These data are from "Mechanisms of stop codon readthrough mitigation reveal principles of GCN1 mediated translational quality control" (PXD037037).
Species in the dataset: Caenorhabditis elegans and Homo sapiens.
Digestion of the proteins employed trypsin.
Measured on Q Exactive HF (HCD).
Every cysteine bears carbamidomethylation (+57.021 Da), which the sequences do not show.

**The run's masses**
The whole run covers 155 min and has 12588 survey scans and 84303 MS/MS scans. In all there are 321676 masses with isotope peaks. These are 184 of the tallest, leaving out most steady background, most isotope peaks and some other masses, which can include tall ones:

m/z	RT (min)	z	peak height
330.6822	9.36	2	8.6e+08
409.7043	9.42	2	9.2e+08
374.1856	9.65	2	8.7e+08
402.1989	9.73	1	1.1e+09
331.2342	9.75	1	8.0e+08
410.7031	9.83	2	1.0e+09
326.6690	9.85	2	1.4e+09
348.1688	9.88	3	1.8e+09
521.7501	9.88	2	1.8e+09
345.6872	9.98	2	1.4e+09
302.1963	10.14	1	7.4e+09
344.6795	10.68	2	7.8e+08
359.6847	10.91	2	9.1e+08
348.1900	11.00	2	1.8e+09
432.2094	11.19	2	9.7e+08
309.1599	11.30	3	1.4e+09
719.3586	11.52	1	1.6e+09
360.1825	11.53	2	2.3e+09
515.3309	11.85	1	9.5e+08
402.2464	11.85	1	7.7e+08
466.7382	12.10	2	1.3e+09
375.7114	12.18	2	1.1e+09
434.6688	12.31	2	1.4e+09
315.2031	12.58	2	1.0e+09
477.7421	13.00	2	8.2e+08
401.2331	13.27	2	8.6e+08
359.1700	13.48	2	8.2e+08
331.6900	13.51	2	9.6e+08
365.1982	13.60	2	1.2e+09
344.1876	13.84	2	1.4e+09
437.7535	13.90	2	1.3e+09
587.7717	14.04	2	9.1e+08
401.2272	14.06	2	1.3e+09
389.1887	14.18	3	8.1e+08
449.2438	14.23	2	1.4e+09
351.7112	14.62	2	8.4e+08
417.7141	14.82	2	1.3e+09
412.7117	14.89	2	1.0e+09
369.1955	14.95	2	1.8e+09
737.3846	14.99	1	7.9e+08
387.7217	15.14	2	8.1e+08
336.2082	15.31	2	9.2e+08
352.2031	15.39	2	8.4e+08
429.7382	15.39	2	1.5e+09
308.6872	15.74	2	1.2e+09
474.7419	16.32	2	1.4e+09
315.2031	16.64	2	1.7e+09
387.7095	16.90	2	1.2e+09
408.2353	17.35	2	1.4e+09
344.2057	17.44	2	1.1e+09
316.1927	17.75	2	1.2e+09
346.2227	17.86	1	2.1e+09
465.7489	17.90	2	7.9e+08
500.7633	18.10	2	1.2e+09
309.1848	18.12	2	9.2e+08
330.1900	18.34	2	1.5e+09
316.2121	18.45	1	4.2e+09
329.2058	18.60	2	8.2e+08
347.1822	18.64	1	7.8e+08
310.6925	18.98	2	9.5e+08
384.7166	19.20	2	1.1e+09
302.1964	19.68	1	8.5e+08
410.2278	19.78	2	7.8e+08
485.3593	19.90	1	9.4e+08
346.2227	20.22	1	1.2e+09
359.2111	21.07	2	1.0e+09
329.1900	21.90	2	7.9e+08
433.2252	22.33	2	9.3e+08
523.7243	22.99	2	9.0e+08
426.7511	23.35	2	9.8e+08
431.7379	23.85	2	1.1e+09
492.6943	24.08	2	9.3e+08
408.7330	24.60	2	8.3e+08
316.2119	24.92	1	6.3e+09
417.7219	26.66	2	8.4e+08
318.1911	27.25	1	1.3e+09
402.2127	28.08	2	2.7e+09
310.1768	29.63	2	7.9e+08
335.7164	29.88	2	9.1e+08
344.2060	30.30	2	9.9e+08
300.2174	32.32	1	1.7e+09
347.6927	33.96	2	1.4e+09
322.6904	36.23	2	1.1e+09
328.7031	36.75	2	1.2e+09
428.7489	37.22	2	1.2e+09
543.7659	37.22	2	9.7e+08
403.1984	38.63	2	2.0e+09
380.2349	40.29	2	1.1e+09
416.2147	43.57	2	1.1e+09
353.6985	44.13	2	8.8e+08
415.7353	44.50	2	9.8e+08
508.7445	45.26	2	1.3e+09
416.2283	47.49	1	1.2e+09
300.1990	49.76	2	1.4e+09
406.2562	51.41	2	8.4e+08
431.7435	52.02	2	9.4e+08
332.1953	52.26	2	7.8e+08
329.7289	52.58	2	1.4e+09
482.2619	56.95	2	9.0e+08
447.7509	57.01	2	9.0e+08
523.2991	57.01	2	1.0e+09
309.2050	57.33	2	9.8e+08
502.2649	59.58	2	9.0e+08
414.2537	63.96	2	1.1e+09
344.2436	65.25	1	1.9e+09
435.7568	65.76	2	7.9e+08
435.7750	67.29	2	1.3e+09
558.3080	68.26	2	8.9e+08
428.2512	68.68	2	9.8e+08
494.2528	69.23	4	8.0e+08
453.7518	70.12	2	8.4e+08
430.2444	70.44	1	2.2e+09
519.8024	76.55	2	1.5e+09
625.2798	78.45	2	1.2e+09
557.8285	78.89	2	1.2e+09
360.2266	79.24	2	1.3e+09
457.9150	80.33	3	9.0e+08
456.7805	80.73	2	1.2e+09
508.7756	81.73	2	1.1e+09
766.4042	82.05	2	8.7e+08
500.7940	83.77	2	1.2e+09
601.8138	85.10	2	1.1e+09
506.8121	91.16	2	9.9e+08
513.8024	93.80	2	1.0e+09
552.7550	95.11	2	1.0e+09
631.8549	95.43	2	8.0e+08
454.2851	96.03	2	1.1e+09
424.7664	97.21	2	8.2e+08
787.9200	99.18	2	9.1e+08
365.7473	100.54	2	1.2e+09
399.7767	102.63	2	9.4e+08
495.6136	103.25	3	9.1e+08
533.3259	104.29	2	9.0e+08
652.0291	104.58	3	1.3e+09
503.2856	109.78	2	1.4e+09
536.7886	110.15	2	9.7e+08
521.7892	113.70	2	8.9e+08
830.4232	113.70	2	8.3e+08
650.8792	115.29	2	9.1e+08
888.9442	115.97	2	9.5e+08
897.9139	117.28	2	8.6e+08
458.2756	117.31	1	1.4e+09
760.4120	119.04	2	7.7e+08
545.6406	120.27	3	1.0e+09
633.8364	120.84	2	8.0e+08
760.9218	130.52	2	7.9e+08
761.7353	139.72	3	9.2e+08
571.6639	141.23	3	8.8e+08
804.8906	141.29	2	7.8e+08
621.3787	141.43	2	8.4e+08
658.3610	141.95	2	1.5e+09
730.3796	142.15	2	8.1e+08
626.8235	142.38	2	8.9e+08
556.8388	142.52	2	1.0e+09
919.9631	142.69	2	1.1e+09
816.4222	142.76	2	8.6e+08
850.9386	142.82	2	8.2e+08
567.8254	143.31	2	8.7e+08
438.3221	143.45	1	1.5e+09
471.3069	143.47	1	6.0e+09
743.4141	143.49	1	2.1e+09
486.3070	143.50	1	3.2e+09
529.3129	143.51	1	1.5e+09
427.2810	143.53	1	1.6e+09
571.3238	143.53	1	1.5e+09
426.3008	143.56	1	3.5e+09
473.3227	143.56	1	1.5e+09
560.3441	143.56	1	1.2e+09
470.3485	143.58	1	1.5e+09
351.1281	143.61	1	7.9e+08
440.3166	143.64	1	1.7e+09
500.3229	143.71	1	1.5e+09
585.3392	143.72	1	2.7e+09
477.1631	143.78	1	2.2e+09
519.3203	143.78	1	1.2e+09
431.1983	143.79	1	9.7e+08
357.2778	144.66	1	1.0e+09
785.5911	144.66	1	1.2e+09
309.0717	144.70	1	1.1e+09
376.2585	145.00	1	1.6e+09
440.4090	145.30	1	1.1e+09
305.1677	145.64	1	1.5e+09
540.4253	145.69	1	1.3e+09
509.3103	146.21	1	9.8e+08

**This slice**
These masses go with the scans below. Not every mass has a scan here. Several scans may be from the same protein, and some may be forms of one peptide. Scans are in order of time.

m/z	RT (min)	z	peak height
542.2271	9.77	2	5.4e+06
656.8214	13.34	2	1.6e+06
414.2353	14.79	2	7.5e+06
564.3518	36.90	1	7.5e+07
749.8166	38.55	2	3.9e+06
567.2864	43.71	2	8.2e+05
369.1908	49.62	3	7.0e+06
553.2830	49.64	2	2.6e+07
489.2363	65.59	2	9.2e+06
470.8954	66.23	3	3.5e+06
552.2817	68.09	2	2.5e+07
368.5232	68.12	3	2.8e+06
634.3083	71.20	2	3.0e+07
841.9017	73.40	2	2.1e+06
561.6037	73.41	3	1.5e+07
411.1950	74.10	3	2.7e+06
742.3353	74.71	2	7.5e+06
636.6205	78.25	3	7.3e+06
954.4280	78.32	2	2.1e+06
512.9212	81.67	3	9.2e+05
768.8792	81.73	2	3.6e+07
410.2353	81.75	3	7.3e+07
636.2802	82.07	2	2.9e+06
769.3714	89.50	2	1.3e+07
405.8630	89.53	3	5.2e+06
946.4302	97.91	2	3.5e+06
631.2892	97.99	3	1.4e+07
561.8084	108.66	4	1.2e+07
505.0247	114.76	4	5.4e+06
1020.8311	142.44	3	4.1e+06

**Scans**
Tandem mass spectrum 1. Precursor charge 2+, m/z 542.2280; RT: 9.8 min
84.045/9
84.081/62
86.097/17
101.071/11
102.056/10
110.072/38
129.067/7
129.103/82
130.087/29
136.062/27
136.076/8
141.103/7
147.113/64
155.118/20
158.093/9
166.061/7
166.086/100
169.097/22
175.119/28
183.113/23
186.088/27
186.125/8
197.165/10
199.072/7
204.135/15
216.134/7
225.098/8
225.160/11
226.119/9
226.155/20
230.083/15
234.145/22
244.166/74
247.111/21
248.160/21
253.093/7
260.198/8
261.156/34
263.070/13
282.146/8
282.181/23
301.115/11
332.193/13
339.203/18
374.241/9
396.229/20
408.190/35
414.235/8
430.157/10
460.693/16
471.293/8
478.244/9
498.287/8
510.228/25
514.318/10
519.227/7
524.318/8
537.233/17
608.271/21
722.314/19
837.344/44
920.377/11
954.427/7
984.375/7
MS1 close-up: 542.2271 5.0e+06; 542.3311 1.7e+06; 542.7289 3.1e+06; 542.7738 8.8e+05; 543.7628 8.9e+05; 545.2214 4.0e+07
Identified fragments: 147.11 = y1 +K, 248.16 = y2 +T, 408.19 = y3 +C, 537.23 = y4 +E, 608.27 = y5 +A, 722.31 = y6 +N, 837.34 = y7 +D, 984.38 = y8 +M[Oxidation], 247.11 = b2 +VM[Oxidation], 129.10 = y1-H2O, 130.09 = y1-NH3, 519.23 = y4-H2O, 920.38 = y8-CH4SO, 183.11 = b2-CH4SO, 510.23 = p-CH4SO++, 301.12 = internal DNA, 430.16 = internal DNAE, 84.05 = imm(E-H2O), 84.08 = imm(K-NH3), 102.06 = imm(E)
Top hit: VM[Oxidation]DNAECTK
Match confidence: 0.99
Runners-up: none close

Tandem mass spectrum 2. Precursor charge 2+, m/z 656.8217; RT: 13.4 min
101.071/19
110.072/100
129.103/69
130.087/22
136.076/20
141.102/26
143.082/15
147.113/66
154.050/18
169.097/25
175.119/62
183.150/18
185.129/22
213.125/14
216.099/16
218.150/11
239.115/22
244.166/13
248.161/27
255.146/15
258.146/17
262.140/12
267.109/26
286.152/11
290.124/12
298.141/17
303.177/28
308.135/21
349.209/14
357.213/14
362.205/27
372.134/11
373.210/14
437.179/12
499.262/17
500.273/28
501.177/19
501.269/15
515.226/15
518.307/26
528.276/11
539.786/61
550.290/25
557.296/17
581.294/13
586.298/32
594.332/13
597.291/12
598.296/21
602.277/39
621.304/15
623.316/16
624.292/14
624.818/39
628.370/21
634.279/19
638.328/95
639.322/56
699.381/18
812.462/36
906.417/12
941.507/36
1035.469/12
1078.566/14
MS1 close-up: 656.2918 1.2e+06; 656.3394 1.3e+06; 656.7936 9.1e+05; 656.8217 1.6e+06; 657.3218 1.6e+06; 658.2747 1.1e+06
Identified fragments: 147.11 = y1 +K, 248.16 = y2 +T, 362.21 = y4 +GG, 499.26 = y5 +H, 586.30 = y6 +S, 699.38 = y7 +I, 812.46 = y8 +L, 941.51 = y9 +E, 1078.57 = y10 +H, 539.79 = y10++, 372.13 = b3 +SM[Oxidation]H, 501.18 = b4 +E, 129.10 = y1-H2O, 130.09 = y1-NH3, 308.14 = b3-CH4SO, 437.18 = b4-CH4SO, 624.82 = p-CH4SO++, 216.10 = internal GGT, 110.07 = imm(H)
Top hit: SM[Oxidation]HELISHGGTK
Match confidence: 0.99
Runners-up: none close

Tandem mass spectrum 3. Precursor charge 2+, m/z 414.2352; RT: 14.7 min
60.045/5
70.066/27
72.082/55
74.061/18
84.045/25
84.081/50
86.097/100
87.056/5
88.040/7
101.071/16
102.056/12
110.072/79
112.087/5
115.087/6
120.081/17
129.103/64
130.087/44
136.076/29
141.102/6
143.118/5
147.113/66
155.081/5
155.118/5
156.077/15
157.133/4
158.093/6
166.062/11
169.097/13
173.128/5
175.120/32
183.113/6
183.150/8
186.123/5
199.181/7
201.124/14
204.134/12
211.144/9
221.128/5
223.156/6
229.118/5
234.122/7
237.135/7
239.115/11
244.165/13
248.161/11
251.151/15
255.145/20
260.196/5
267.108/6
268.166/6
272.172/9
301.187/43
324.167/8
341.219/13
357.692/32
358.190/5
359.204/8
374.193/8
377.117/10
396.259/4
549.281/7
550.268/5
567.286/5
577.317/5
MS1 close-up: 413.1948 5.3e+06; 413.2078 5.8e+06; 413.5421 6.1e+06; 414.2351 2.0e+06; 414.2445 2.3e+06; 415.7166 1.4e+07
Identified fragments: 147.11 = y1 +K, 248.16 = y2 +T, 577.32 = y5 +ESI, 357.69 = y6++ +H, 251.15 = b2 +LH, 129.10 = y1-H2O, 130.09 = y1-NH3, 223.16 = a2, 60.05 = imm(S), 74.06 = imm(T), 84.05 = imm(E-H2O), 84.08 = imm(K-NH3), 86.10 = imm(L/I), 102.06 = imm(E), 110.07 = imm(H)
Top hit: LHESITK
Match confidence: 0.50
Runners-up: none close

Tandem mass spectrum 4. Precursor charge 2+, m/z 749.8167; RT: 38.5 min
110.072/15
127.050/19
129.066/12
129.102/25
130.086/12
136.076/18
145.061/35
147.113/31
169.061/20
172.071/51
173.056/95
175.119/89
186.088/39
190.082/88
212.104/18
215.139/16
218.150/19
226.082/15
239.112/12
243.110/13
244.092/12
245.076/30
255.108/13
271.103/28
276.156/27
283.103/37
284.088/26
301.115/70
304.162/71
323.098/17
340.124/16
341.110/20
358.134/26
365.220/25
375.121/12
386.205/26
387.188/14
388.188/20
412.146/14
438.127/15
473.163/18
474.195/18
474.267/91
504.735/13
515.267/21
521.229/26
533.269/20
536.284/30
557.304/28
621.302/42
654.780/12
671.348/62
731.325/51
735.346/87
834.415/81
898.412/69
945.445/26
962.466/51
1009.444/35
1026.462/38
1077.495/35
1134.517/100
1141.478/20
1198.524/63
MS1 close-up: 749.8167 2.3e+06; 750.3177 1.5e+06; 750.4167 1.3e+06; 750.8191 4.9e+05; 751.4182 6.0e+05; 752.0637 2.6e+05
Identified fragments: 175.12 = y1 +R, 304.16 = y2 +E, 474.27 = y4 +GI, 621.30 = y5 +M[Oxidation], 735.35 = y6 +N, 898.41 = y7 +Y, 1026.46 = y8 +Q, 1141.48 = y9 +D, 1198.52 = y10 +G, 173.06 = b2 +DG, 301.12 = b3 +Q, 358.13 = b4 +G, 473.16 = b5 +D, 557.30 = y5-CH4SO, 671.35 = y6-CH4SO, 834.42 = y7-CH4SO, 962.47 = y8-CH4SO, 1009.44 = y8-NH3, 504.74 = y8-H2O++, 1077.50 = y9-CH4SO, 1134.52 = y10-CH4SO, 654.78 = y11-H2O++, 283.10 = b3-H2O, 284.09 = b3-NH3, 340.12 = b4-H2O, 341.11 = b4-NH3, 145.06 = a2, 186.09 = internal GQ, 243.11 = internal GQG, 244.09 = internal DQ, 136.08 = imm(Y)
Top hit: DGQGDQYNM[Oxidation]GIER
Match confidence: 0.99
Runners-up: none close

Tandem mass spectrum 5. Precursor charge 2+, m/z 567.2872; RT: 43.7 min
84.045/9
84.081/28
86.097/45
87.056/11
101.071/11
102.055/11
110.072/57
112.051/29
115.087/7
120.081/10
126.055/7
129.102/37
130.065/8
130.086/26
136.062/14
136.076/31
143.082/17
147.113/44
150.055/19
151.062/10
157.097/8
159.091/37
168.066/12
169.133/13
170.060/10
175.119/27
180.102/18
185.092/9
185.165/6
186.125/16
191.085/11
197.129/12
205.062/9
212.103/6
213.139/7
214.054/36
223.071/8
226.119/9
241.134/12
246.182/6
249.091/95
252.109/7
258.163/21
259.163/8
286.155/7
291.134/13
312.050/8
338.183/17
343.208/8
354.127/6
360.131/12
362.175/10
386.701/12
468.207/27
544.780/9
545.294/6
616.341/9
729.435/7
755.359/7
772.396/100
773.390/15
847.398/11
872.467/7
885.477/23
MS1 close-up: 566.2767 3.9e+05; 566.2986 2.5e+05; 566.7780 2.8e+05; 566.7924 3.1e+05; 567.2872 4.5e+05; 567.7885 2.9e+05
Identified fragments: 175.12 = y1 +R, 772.40 = y7, 386.70 = y7++, 885.48 = y8 +I, 249.09 = b2 +TM[Oxidation], 362.18 = b3 +I, 185.09 = b2-CH4SO, 84.05 = imm(E-H2O), 86.10 = imm(L/I), 87.06 = imm(N), 102.06 = imm(E)
Top hit: TM[Oxidation]IPVSENAR
Match confidence: 0.90
Runners-up: none close

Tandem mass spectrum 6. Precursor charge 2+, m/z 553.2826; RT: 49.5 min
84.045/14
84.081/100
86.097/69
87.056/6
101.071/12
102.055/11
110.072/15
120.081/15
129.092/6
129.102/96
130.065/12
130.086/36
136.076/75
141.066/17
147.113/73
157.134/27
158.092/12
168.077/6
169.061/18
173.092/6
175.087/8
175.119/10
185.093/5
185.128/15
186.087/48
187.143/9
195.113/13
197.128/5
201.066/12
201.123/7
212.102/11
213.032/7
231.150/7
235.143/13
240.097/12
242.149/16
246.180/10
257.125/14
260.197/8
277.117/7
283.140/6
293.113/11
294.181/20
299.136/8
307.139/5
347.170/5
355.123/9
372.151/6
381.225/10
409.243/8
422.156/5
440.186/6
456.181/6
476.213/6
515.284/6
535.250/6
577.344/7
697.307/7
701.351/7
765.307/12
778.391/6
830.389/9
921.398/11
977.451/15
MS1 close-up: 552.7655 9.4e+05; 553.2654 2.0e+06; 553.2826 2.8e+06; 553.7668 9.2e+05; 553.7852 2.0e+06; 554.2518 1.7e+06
Identified fragments: 147.11 = y1 +K, 246.18 = y2 +V, 409.24 = y3 +Y, 701.35 = y5 +YE, 830.39 = y6 +E, 977.45 = y7 +F, 697.31 = b5, 129.10 = y1-H2O, 130.09 = y1-NH3, 422.16 = internal EYE, 84.05 = imm(E-H2O), 84.08 = imm(K-NH3), 102.06 = imm(E), 120.08 = imm(F), 136.08 = imm(Y)
Top hit: KFEYEYVK
Match confidence: 0.99
Runners-up: none close

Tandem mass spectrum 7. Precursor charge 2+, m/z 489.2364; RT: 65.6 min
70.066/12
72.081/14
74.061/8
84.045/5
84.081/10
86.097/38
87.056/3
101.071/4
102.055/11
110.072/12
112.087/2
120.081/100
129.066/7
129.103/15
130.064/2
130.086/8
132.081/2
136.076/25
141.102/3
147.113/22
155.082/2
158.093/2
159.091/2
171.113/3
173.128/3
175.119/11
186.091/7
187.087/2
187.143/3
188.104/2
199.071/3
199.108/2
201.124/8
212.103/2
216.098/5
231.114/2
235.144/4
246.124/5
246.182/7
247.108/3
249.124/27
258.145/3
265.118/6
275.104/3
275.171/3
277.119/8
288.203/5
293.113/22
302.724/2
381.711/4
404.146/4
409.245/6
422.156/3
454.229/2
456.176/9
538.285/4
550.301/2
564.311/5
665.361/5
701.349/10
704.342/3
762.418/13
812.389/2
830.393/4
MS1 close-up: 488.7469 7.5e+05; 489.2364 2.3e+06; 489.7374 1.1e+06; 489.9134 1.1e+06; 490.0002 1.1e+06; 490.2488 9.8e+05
Compared with scan 6, the neutral mass is about 128.09 Da lighter. The peaks in common include that scan's y1, y2, y3, y5 and y6.
Identified fragments: 147.11 = y1 +K, 246.18 = y2 +V, 409.25 = y3 +Y, 538.29 = y4 +E, 701.35 = y5 +Y, 830.39 = y6 +E, 277.12 = b2 +FE, 129.10 = y1-H2O, 130.09 = y1-NH3, 812.39 = y6-H2O, 249.12 = a2, 265.12 = internal EY-CO, 275.10 = internal EY-H2O, 293.11 = internal EY, 404.15 = internal EYE-H2O, 422.16 = internal EYE, 456.18 = internal YEY, 72.08 = imm(V), 84.05 = imm(E-H2O), 84.08 = imm(K-NH3), 102.06 = imm(E), 120.08 = imm(F), 136.08 = imm(Y)
Top hit: FEYEYVK
Match confidence: 0.99
Runners-up: none close

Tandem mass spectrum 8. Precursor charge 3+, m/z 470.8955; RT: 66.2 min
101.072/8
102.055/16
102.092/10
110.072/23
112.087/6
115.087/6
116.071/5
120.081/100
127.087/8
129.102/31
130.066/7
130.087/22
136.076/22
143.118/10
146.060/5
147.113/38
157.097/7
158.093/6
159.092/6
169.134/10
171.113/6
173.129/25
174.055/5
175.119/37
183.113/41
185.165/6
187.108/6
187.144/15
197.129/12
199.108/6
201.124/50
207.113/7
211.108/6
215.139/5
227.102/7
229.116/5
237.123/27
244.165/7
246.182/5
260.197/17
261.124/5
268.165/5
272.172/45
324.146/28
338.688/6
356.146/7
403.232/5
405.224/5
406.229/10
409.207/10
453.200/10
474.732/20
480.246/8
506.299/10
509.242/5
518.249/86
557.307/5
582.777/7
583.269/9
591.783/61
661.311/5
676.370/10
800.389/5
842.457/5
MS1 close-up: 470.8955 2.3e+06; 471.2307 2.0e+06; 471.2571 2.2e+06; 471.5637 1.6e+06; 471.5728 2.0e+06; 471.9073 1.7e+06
Identified fragments: 175.12 = y1 +R, 403.23 = y3 +VE, 661.31 = y5 +EE, 409.21 = y6++ +R, 474.73 = y7++ +M, 518.25 = y8++ +S, 591.78 = y9++ +F, 229.12 = b2 +EV, 158.09 = y1-NH3, 800.39 = y6-NH3, 509.24 = y8-H2O++, 582.78 = y9-H2O++, 583.27 = y9-NH3++, 211.11 = b2-H2O, 102.06 = a1, 201.12 = a2, 112.09 = imm(R-NH3), 120.08 = imm(F)
Top hit: EVFSMREEVER
Match confidence: 0.99
Runners-up: none close

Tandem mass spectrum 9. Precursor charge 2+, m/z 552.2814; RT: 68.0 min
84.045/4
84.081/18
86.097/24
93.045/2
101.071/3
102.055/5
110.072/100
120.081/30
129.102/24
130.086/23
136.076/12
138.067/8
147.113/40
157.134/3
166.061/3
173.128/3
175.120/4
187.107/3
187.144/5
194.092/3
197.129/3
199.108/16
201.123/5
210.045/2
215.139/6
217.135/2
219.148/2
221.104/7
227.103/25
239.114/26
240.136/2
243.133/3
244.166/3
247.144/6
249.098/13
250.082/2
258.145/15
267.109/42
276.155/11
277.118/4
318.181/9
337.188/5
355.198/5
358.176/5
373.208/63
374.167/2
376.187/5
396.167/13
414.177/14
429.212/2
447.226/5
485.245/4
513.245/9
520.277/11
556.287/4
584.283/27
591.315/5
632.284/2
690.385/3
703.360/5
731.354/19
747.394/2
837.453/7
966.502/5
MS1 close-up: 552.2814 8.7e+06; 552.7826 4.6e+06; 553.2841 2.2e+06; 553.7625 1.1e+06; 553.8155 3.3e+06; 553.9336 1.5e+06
Identified fragments: 147.11 = y1 +K, 276.16 = y2 +E, 373.21 = y3 +P, 520.28 = y4 +F, 591.32 = y5 +A, 690.39 = y6 +V, 837.45 = y7 +F, 966.50 = y8 +E, 267.11 = b2 +HE, 414.18 = b3 +F, 513.25 = b4 +V, 584.28 = b5 +A, 731.35 = b6 +F, 129.10 = y1-H2O, 130.09 = y1-NH3, 258.15 = y2-H2O, 355.20 = y3-H2O, 249.10 = b2-H2O, 396.17 = b3-H2O, 239.11 = a2, 556.29 = a5, 703.36 = a6, 199.11 = internal PE-CO, 219.15 = internal FV-CO, 227.10 = internal PE, 247.14 = internal FV, 277.12 = internal EF, 318.18 = internal FVA, 358.18 = internal EFV-H2O, 376.19 = internal EFV, 447.23 = internal EFVA, 84.05 = imm(E-H2O), 84.08 = imm(K-NH3), 102.06 = imm(E), 110.07 = imm(H), 120.08 = imm(F)
Top hit: HEFVAFPEK
Match confidence: 0.99
Runners-up: none close

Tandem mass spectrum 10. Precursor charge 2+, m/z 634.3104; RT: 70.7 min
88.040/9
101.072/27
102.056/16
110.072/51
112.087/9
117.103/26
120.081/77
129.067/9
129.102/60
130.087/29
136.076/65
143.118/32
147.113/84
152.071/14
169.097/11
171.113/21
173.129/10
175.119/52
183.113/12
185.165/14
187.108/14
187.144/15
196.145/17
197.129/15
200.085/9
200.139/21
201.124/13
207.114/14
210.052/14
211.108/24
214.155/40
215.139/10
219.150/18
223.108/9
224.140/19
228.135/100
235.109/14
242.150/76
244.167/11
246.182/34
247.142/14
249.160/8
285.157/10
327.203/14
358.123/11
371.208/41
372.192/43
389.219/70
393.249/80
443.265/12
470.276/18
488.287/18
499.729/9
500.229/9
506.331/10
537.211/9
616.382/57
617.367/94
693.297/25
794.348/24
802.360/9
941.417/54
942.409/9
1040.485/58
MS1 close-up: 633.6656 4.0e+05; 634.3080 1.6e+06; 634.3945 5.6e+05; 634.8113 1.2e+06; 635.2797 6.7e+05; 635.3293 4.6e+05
Identified fragments: 175.12 = y1 +R, 537.21 = y4 +CSD, 693.30 = y6 +GV, 794.35 = y7 +T, 941.42 = y8 +F, 1040.49 = y9 +V, 228.14 = b2 +VQ, 327.20 = b3 +V, 211.11 = b2-NH3, 200.14 = a2, 88.04 = imm(D), 101.07 = imm(Q), 112.09 = imm(R-NH3), 120.08 = imm(F)
Top hit: VQVFTGVCSDR
Match confidence: 0.99
Runners-up: none close

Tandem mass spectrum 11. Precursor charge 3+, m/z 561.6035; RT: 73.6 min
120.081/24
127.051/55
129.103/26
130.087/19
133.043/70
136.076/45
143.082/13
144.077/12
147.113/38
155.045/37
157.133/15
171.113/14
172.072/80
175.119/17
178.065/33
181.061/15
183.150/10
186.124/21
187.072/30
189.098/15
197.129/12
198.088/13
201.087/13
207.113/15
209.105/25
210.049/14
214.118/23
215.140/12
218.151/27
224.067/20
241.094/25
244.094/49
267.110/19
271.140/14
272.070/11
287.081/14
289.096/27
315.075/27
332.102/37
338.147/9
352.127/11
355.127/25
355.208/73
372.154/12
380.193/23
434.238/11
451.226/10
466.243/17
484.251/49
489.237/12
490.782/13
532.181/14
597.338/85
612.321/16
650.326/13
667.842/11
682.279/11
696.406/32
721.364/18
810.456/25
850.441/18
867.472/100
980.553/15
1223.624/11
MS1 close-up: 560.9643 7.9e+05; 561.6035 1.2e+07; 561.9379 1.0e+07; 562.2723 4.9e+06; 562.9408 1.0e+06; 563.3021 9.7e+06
Identified fragments: 147.11 = y1 +K, 218.15 = y2 +A, 355.21 = y3 +H, 484.25 = y4 +E, 597.34 = y5 +L, 696.41 = y6 +V, 810.46 = y7 +N, 867.47 = y8 +G, 434.24 = y8++, 980.55 = y9 +I, 490.78 = y9++, 1223.62 = y12 +GGE, 612.32 = y12++, 172.07 = b2 +GN, 332.10 = b3 +C, 129.10 = y1-H2O, 130.09 = y1-NH3, 466.24 = y4-H2O, 850.44 = y8-NH3, 667.84 = y13-NH3++, 155.05 = b2-NH3, 315.08 = b3-NH3, 144.08 = a2, 171.11 = internal IG, 186.12 = internal NV-CO, 187.07 = internal GE, 209.11 = internal HA, 214.12 = internal NV, 244.09 = internal GGE, 267.11 = internal EH, 271.14 = internal GNV, 289.10 = internal CQ, 338.15 = internal EHA, 372.15 = internal QGGE, 380.19 = internal LEH, 133.04 = imm(C(cam))
Top hit: GNCQGGEIGNVLEHAK
Match confidence: 0.99
Runners-up: none close

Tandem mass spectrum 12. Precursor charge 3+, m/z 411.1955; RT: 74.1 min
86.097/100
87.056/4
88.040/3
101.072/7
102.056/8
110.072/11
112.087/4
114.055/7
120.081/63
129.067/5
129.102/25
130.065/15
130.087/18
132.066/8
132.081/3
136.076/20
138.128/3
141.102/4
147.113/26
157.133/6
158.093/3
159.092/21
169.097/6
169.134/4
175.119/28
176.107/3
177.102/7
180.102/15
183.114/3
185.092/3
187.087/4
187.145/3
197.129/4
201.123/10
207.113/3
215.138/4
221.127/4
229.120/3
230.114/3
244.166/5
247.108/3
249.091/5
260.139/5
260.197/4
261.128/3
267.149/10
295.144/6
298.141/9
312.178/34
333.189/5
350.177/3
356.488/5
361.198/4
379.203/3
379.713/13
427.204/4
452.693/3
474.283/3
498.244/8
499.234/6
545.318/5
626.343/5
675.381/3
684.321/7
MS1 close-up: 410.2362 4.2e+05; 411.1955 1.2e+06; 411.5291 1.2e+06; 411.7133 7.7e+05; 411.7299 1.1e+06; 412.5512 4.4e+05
Identified fragments: 175.12 = y1 +R, 312.18 = y2 +H, 427.20 = y3 +D, 498.24 = y4 +A, 684.32 = y5 +W, 261.13 = b2 +IM[Oxidation], 158.09 = y1-NH3, 197.13 = b2-CH4SO, 86.10 = imm(L/I), 88.04 = imm(D), 110.07 = imm(H), 112.09 = imm(R-NH3), 159.09 = imm(W)
Top hit: IM[Oxidation]TWWADHR
Match confidence: 0.99
Runners-up: none close

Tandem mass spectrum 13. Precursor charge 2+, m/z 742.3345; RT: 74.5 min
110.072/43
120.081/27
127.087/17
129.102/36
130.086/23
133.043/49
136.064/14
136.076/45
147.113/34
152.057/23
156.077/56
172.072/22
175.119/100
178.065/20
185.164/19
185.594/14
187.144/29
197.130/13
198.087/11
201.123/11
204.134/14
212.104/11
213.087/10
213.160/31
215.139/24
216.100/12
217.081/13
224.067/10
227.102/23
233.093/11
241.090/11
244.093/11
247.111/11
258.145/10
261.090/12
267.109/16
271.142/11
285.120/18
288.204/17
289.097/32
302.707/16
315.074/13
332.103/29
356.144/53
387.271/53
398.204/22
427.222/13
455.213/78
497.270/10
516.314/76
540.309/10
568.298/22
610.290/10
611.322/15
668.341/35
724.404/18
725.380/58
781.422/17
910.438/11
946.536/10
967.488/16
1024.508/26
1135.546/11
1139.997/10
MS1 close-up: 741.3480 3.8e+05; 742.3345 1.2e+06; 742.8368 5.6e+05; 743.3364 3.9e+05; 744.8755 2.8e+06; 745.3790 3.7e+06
Relative to scan 11, the neutral mass is about 199.13 Da lighter. The peaks in common include scan 11's b2 and b3. Moved by the same mass: that scan's y3 to 156.08 (y1 here), y4 to 285.12 (y2 here), y5 to 398.20 (y3 here), y6 to 497.27 (y4 here), y7 to 611.32 (y5 here).
Identified fragments: 156.08 = y1 +H, 285.12 = y2 +E, 398.20 = y3 +L, 497.27 = y4 +V, 611.32 = y5 +N, 668.34 = y6 +G, 781.42 = y7 +I, 967.49 = y9 +GE, 1024.51 = y10 +G, 172.07 = b2 +GN, 332.10 = b3 +C, 267.11 = y2-H2O, 1135.55 = y11-NH3, 315.07 = b3-NH3, 244.09 = internal GGE, 271.14 = internal GNV, 110.07 = imm(H), 133.04 = imm(C(cam))
Top hit: GNCQGGEIGNVLEH
Match confidence: 0.99
Runners-up: none close

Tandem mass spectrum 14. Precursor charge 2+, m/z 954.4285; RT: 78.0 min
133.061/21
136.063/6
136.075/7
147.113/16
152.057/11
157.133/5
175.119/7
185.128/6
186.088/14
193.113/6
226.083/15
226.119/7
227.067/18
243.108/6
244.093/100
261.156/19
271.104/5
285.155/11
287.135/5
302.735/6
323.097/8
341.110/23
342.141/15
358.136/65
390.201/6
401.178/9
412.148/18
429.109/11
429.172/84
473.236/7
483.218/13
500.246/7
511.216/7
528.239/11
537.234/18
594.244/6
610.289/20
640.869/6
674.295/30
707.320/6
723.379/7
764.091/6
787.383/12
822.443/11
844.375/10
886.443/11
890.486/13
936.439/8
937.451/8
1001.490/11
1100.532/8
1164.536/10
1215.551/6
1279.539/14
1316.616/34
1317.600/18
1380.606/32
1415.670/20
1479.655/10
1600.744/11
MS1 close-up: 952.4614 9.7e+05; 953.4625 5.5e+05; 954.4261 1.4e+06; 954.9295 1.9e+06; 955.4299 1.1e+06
Identified fragments: 147.11 = y1 +K, 261.16 = y2 +N, 390.20 = y3 +E, 537.23 = y4 +M[Oxidation], 674.30 = y5 +H, 787.38 = y6 +L, 886.44 = y7 +V, 1001.49 = y8 +D, 1164.54 = y9 +Y, 1279.54 = y10 +D, 1380.61 = y11 +T, 1479.66 = y12 +V, 244.09 = b2 +DQ, 358.14 = b3 +N, 429.17 = b4 +A, 528.24 = b5 +V, 473.24 = y4-CH4SO, 723.38 = y6-CH4SO, 822.44 = y7-CH4SO, 1100.53 = y9-CH4SO, 1316.62 = y11-CH4SO, 226.08 = b2-H2O, 227.07 = b2-NH3, 341.11 = b3-NH3, 412.15 = b4-NH3, 511.22 = b5-NH3, 401.18 = a4, 500.25 = a5, 186.09 = internal NA, 243.11 = internal QN, 285.16 = internal NAV, 136.08 = imm(Y)
Top hit: DQNAVTDYDVLHM[Oxidation]ENK
Match confidence: 0.99
Runners-up: none close

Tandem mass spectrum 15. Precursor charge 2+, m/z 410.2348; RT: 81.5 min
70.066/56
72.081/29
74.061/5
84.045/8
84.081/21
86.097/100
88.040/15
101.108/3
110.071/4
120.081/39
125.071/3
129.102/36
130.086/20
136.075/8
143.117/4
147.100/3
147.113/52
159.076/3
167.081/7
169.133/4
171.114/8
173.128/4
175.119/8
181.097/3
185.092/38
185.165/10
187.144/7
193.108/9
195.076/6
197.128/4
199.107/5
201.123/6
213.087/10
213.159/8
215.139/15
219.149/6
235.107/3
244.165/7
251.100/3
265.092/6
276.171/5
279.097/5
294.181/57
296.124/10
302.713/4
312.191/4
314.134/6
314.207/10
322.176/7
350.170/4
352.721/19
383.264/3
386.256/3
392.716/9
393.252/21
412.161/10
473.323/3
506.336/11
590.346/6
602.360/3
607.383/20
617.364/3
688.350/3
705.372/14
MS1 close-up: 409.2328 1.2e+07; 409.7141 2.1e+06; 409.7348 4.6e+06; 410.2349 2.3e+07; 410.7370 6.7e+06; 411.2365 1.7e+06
Identified fragments: 147.11 = y1 +K, 294.18 = y2 +F, 393.25 = y3 +V, 506.34 = y4 +L, 607.38 = y5 +T, 352.72 = y6++ +P, 213.09 = b2 +DP, 314.13 = b3 +T, 129.10 = y1-H2O, 130.09 = y1-NH3, 276.17 = y2-H2O, 195.08 = b2-H2O, 296.12 = b3-H2O, 88.04 = a1, 185.09 = a2, 171.11 = internal PT-CO, 181.10 = internal PT-H2O, 185.17 = internal LV-CO, 187.14 = internal TL-CO, 197.13 = internal TL-H2O, 199.11 = internal PT, 213.16 = internal LV, 215.14 = internal TL, 312.19 = internal PTL, 314.21 = internal TLV, 70.07 = imm(P), 72.08 = imm(V), 74.06 = imm(T), 84.08 = imm(K-NH3), 86.10 = imm(L/I), 101.11 = imm(K), 120.08 = imm(F)
Top hit: DPTLVFK
Match confidence: 0.99
Runners-up: none close

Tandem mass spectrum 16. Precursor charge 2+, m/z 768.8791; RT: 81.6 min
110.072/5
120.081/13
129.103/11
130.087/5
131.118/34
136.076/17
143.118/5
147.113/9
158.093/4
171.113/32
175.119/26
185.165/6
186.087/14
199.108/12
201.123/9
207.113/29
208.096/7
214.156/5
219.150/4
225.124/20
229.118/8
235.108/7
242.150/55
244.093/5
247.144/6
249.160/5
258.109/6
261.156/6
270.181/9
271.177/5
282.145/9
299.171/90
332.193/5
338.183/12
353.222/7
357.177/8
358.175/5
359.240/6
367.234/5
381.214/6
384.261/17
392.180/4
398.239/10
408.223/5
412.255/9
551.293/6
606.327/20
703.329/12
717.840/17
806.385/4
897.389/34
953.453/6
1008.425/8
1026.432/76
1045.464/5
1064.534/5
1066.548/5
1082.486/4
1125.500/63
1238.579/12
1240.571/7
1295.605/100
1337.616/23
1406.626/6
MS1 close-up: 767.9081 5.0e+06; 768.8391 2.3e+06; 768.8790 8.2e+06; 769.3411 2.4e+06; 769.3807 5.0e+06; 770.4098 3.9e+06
Identified fragments: 175.12 = y1 +R, 338.18 = y2 +Y, 551.29 = y4 +NV, 897.39 = y7 +EGC, 1026.43 = y8 +E, 1125.50 = y9 +V, 1238.58 = y10 +L, 1295.61 = y11 +G, 242.15 = b2 +IQ, 299.17 = b3 +G, 412.26 = b4 +L, 158.09 = y1-NH3, 1008.43 = y8-H2O, 1406.63 = y12-NH3, 703.33 = y12-H2O++, 225.12 = b2-NH3, 282.15 = b3-NH3, 1082.49 = b10-H2O, 214.16 = a2, 271.18 = a3, 384.26 = a4, 143.12 = internal GL-CO, 171.11 = internal GL, 186.09 = internal QG, 201.12 = internal VE-CO, 229.12 = internal VE, 270.18 = internal GLV, 398.24 = internal QGLV, 136.08 = imm(Y)
Top hit: IQGLVEEGCNVYR
Match confidence: 0.99
Runners-up: none close

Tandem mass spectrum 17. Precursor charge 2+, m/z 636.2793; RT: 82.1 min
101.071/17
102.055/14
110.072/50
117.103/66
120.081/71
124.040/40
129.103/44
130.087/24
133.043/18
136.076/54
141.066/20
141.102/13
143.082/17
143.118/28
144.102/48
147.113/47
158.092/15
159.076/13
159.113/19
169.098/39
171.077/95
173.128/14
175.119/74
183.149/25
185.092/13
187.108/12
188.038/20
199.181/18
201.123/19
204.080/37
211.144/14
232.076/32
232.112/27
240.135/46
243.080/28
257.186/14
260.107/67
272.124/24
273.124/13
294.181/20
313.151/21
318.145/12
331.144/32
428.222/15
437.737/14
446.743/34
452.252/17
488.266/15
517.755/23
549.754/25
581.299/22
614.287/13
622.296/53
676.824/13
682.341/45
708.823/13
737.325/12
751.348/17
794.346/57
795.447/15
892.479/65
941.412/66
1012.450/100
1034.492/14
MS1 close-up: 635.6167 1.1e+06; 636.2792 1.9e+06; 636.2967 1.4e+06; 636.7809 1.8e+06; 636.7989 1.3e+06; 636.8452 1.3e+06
Identified fragments: 175.12 = y1 +R, 622.30 = y5, 737.33 = y6 +D, 794.35 = y7 +G, 941.41 = y8 +F, 1012.45 = y9 +A, 260.11 = b2 +VC, 331.14 = b3 +A, 158.09 = y1-NH3, 232.11 = a2, 120.08 = imm(F), 133.04 = imm(C(cam))
Top hit: VCAFGDFNADR
Match confidence: 0.99
Runners-up: none close

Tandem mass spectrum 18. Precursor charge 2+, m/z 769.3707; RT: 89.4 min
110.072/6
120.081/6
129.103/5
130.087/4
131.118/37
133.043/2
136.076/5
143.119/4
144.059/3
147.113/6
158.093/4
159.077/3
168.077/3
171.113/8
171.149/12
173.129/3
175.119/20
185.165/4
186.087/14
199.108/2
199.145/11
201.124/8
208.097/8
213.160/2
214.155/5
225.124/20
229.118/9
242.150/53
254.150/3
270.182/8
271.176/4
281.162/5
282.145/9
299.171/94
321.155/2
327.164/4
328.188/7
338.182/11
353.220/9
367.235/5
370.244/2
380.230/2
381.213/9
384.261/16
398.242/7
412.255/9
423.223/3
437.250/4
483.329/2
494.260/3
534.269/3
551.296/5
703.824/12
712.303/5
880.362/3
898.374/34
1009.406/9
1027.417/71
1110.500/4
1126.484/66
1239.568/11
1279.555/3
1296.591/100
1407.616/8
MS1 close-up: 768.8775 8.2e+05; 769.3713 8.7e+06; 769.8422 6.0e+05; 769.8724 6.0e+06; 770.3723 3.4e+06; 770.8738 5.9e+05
Compared with scan 16, this peptide measures about 0.98 Da heavier. The peaks in common include that scan's b2, b3, b4, y1 and y2. Shifted by that mass: scan 16's y7 to 898.37, y8 to 1027.42, y9 to 1126.48, y10 to 1239.57, y11 to 1296.59.
Identified fragments: 175.12 = y1 +R, 338.18 = y2 +Y, 437.25 = y3 +V, 712.30 = y5 +CN[Deamidated], 898.37 = y7 +EG, 1027.42 = y8 +E, 1126.48 = y9 +V, 1239.57 = y10 +L, 1296.59 = y11 +G, 242.15 = b2 +IQ, 299.17 = b3 +G, 412.26 = b4 +L, 158.09 = y1-NH3, 321.16 = y2-NH3, 534.27 = y4-H2O, 880.36 = y7-H2O, 1009.41 = y8-H2O, 1279.56 = y11-NH3, 1407.62 = y12-NH3, 703.82 = y12-H2O++, 225.12 = b2-NH3, 281.16 = b3-H2O, 282.15 = b3-NH3, 214.16 = a2, 271.18 = a3, 384.26 = a4, 143.12 = internal GL-CO, 171.11 = internal GL, 185.17 = internal LV-CO, 186.09 = internal QG, 201.12 = internal VE-CO, 213.16 = internal LV, 229.12 = internal VE, 270.18 = internal GLV, 398.24 = internal QGLV, 133.04 = imm(C(cam)), 136.08 = imm(Y)
Top hit: IQGLVEEGCN[Deamidated]VYR
Match confidence: 0.75
Runners-up: none close

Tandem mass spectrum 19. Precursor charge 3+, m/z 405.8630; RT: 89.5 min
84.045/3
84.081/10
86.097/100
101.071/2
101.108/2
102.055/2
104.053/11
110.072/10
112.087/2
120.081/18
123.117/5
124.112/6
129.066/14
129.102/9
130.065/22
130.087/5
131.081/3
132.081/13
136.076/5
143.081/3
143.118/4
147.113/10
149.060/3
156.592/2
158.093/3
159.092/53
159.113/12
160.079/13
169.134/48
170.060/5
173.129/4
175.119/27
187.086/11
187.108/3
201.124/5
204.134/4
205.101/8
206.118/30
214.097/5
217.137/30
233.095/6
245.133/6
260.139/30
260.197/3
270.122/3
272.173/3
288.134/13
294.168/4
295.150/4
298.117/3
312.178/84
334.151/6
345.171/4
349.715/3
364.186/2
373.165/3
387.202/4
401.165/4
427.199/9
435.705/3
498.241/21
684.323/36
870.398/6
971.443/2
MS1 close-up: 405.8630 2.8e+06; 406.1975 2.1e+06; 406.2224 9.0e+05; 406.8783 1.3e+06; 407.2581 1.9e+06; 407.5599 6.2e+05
Against scan 12, this peptide measures about 16.00 Da lighter. Recurring here: that scan's y1, y2, y3, y4 and y5. Moved by the same mass: scan 12's b2 to 245.13.
Identified fragments: 175.12 = y1 +R, 312.18 = y2 +H, 156.59 = y2++, 427.20 = y3 +D, 498.24 = y4 +A, 684.32 = y5 +W, 870.40 = y6 +W, 435.71 = y6++, 971.44 = y7 +T, 245.13 = b2 +IM, 158.09 = y1-NH3, 294.17 = y2-H2O, 295.15 = y2-NH3, 205.10 = y3-H2O++, 334.15 = y5-NH3++, 217.14 = a2, 233.10 = internal MT, 260.14 = internal TW-CO, 270.12 = internal TW-H2O, 288.13 = internal TW, 345.17 = internal WW-CO, 373.17 = internal WW, 86.10 = imm(L/I), 104.05 = imm(M), 110.07 = imm(H), 112.09 = imm(R-NH3), 159.09 = imm(W)
Top hit: IMTWWADHR
Match confidence: 0.99
Runners-up: none close

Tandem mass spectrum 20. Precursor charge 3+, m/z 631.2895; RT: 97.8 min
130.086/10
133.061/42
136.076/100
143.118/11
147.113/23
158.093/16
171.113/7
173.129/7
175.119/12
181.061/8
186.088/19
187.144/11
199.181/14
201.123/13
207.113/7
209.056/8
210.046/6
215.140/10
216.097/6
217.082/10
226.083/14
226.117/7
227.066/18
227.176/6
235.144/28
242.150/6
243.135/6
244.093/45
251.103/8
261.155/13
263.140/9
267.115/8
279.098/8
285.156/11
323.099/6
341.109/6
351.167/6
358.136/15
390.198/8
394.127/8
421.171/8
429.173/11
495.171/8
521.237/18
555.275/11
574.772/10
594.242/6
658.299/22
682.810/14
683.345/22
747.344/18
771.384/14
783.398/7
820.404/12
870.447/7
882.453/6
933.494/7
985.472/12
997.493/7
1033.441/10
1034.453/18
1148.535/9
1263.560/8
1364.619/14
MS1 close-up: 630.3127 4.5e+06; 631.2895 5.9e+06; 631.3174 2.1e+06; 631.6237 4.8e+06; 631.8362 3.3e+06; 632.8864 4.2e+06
Compared with scan 14, the neutral mass is about 16.00 Da lighter. Shared peaks include scan 14's b2, b3, b4, y1, y2 and y3. Shifted by that mass: scan 14's y4 to 521.24, y5 to 658.30, y6 to 771.38, y7 to 870.45, y8 to 985.47.
Identified fragments: 147.11 = y1 +K, 261.16 = y2 +N, 390.20 = y3 +E, 521.24 = y4 +M, 658.30 = y5 +H, 771.38 = y6 +L, 870.45 = y7 +V, 985.47 = y8 +D, 1148.54 = y9 +Y, 574.77 = y9++, 1263.56 = y10 +D, 1364.62 = y11 +T, 682.81 = y11++, 244.09 = b2 +DQ, 358.14 = b3 +N, 429.17 = b4 +A, 130.09 = y1-NH3, 226.08 = b2-H2O, 227.07 = b2-NH3, 341.11 = b3-NH3, 216.10 = a2, 143.12 = internal AV-CO, 158.09 = internal NA-CO, 171.11 = internal AV, 173.13 = internal VT-CO, 186.09 = internal NA, 201.12 = internal VT, 217.08 = internal TD, 251.10 = internal DY-CO, 279.10 = internal DY, 285.16 = internal NAV, 394.13 = internal DYD, 495.17 = internal TDYD, 136.08 = imm(Y)
Top hit: DQNAVTDYDVLHMENK
Match confidence: 0.99
Runners-up: none close

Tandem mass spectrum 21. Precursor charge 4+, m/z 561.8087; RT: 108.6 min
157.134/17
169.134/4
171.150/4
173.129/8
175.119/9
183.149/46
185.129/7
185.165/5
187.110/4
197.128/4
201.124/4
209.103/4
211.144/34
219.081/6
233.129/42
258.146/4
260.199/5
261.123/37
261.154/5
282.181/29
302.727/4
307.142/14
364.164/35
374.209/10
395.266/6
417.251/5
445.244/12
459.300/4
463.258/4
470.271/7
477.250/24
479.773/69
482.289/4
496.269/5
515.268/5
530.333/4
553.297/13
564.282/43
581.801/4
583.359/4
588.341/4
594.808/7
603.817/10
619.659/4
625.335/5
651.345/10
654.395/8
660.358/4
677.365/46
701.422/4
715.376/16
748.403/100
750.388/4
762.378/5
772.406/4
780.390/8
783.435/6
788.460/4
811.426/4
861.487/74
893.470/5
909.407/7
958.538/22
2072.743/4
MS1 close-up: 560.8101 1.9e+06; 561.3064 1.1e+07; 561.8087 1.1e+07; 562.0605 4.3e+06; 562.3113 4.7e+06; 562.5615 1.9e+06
Identified fragments: 260.20 = y2 +LK, 459.30 = y4 +AQ, 588.34 = y5 +E, 701.42 = y6 +L, 788.46 = y7 +S, 463.26 = y8++ +H, 470.27 = b4, 583.36 = b5 +L, 654.40 = b6 +A, 783.44 = b7 +E, 496.27 = b9++ +AH, 553.30 = b10++ +N, 603.82 = b11++ +T, 660.36 = b12++ +I, 772.41 = b14++ +HS, 515.27 = b14+++, 893.47 = b16++ +LE, 619.66 = b17+++ +A, 594.81 = b11-H2O++, 651.35 = b12-H2O++
Top hit: ARLELAEAHNTIHSLEAQLK
Match confidence: 0.90
Runners-up: none close

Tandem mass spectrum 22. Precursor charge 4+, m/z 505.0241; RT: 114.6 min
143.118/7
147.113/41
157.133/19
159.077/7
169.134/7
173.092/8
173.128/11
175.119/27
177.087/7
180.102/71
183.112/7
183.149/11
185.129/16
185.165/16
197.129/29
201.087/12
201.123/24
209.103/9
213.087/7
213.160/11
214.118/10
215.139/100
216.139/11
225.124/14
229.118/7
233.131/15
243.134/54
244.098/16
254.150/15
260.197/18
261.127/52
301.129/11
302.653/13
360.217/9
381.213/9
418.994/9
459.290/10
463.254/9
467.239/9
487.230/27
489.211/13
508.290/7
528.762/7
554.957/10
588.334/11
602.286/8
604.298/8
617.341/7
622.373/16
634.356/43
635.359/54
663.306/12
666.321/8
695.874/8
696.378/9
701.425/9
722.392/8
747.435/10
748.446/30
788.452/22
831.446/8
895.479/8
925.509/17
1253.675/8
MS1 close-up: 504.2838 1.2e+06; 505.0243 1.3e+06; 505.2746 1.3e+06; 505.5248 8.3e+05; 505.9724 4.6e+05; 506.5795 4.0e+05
Compared with scan 21, this peptide measures about 227.14 Da lighter. The peaks in common include scan 21's y2, y4, y5, y6, y7 and y8++. Shifted by that mass: that scan's b4 to 243.13 (b2 here).
Identified fragments: 147.11 = y1 +K, 260.20 = y2 +L, 459.29 = y4 +AQ, 588.33 = y5 +E, 701.43 = y6 +L, 788.45 = y7 +S, 925.51 = y8 +H, 463.25 = y8++, 1253.68 = y11 +NTI, 695.87 = y12++ +H, 243.13 = b2 +LE, 722.39 = y13-H2O++, 225.12 = b2-H2O, 215.14 = a2, 696.38 = y12++ isotope
Top hit: LELAEAHNTIHSLEAQLK
Match confidence: 0.99
Runners-up: none close

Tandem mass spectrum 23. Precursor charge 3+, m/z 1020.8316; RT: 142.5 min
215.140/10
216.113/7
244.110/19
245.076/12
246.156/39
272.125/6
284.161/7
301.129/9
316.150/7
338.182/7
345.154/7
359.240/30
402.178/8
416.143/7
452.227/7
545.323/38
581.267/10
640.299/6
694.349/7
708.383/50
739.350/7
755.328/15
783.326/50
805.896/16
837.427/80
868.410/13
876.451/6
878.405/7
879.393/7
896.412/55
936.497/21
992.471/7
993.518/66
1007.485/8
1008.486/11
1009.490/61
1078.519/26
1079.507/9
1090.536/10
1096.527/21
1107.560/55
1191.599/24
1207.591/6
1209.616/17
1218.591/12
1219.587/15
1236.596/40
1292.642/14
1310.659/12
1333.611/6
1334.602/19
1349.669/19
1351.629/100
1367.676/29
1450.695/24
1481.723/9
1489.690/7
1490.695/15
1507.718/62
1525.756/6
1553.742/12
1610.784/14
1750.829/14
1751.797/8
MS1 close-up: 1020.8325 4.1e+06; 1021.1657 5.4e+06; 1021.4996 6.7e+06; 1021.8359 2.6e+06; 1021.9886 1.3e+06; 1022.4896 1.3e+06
Identified fragments: 246.16 = y2 +AR, 359.24 = y3 +I, 545.32 = y4 +W, 708.38 = y5 +Y, 837.43 = y6 +E, 936.50 = y7 +V, 993.52 = y8 +G, 1107.56 = y9 +N, 1236.60 = y10 +E, 1351.63 = y11 +D, 1450.70 = y12 +V, 1507.72 = y13 +G, 1750.83 = y15 +GW, 316.15 = b3 +SDL, 783.33 = b7, 896.41 = b8 +I, 1009.49 = b9 +I, 1096.53 = b10 +S, 1209.62 = b11 +L, 1310.66 = b12 +T, 1367.68 = b13 +G, 1610.78 = b15 +WG, 805.90 = b15++, 1090.54 = y9-NH3, 1218.59 = y10-H2O, 1219.59 = y10-NH3, 1333.61 = y11-H2O, 1334.60 = y11-NH3, 1490.70 = y13-NH3, 878.41 = b8-H2O, 879.39 = b8-NH3, 992.47 = b9-NH3, 1078.52 = b10-H2O, 1079.51 = b10-NH3, 1191.60 = b11-H2O, 1292.64 = b12-H2O, 1349.67 = b13-H2O, 755.33 = a7, 215.14 = internal LT, 216.11 = internal GW-CO, 244.11 = internal GW, 245.08 = internal DE, 272.13 = internal GVD, 301.13 = internal GWG, 345.15 = internal TGW, 402.18 = internal TGWG, 416.14 = internal DENG, 452.23 = internal SNHI
Top hit: SDLESNHIISLTGWGVDENGVEYWIAR
Match confidence: 0.99
Runners-up: none close

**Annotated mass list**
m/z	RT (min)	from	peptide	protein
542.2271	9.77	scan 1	VM[Oxidation]DNAECTK	lnkn-1
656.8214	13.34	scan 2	SM[Oxidation]HELISHGGTK	mix-1
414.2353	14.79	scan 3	LHESITK (uncertain)	mix-1, if the peptide is right
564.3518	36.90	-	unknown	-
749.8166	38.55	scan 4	DGQGDQYNM[Oxidation]GIER	cpz-2
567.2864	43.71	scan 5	TM[Oxidation]IPVSENAR	mix-1
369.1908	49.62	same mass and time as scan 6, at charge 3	KFEYEYVK	cpz-2
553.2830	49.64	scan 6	KFEYEYVK	cpz-2
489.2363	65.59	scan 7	FEYEYVK	cpz-2
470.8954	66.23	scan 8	EVFSMREEVER	erm-1
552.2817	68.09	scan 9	HEFVAFPEK	lnkn-1
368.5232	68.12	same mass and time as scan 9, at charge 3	HEFVAFPEK	lnkn-1
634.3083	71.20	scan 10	VQVFTGVCSDR	lnkn-1
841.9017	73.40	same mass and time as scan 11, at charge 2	GNCQGGEIGNVLEHAK	cpz-2
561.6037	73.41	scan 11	GNCQGGEIGNVLEHAK	cpz-2
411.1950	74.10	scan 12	IM[Oxidation]TWWADHR	erm-1
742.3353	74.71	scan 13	GNCQGGEIGNVLEH	cpz-2
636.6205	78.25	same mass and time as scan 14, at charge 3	DQNAVTDYDVLHM[Oxidation]ENK	erm-1
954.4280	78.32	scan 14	DQNAVTDYDVLHM[Oxidation]ENK	erm-1
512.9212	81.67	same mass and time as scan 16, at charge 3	IQGLVEEGCNVYR	cpz-2
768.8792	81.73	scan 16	IQGLVEEGCNVYR	cpz-2
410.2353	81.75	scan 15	DPTLVFK	erm-1
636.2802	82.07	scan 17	VCAFGDFNADR	lnkn-1
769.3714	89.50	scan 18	IQGLVEEGCN[Deamidated]VYR (uncertain)	cpz-2, if the peptide is right
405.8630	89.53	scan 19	IMTWWADHR	erm-1
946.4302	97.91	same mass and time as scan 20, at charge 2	DQNAVTDYDVLHMENK	erm-1
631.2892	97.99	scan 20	DQNAVTDYDVLHMENK	erm-1
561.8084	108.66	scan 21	ARLELAEAHNTIHSLEAQLK	erm-1
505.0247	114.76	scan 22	LELAEAHNTIHSLEAQLK	erm-1
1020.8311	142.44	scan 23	SDLESNHIISLTGWGVDENGVEYWIAR	cpz-2

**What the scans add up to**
- Scans 1, 9, 10 and 17: 4 peptides of Protein linkin (lnkn-1, P30639). These scans cover residues 31-41, 186-194, 349-357 and 428-438 of its 599 residues.
- Scans 2 and 5: 2 peptides of Mitotic chromosome and X-chromosome-associated protein mix-1 (mix-1, Q09591). These scans cover residues 61-72 and 581-590 of its 1244 residues. Scan 3 may belong here too.
- Scans 4, 6, 7, 11, 13, 16 and 23: 7 peptides of cathepsin X (cpz-2, P92005). These scans cover residues 289-317, 379-386, 393-419 and 441-453 of its 467 residues. Scan 18 may belong here too.
- Scans 8, 12, 14, 15, 19, 20, 21 and 22: 6 peptides of Moesin/ezrin/radixin homolog 1 (erm-1, G5EGU8). These scans cover residues 74-80, 173-181, 358-377, 424-434 and 523-538 of its 566 residues.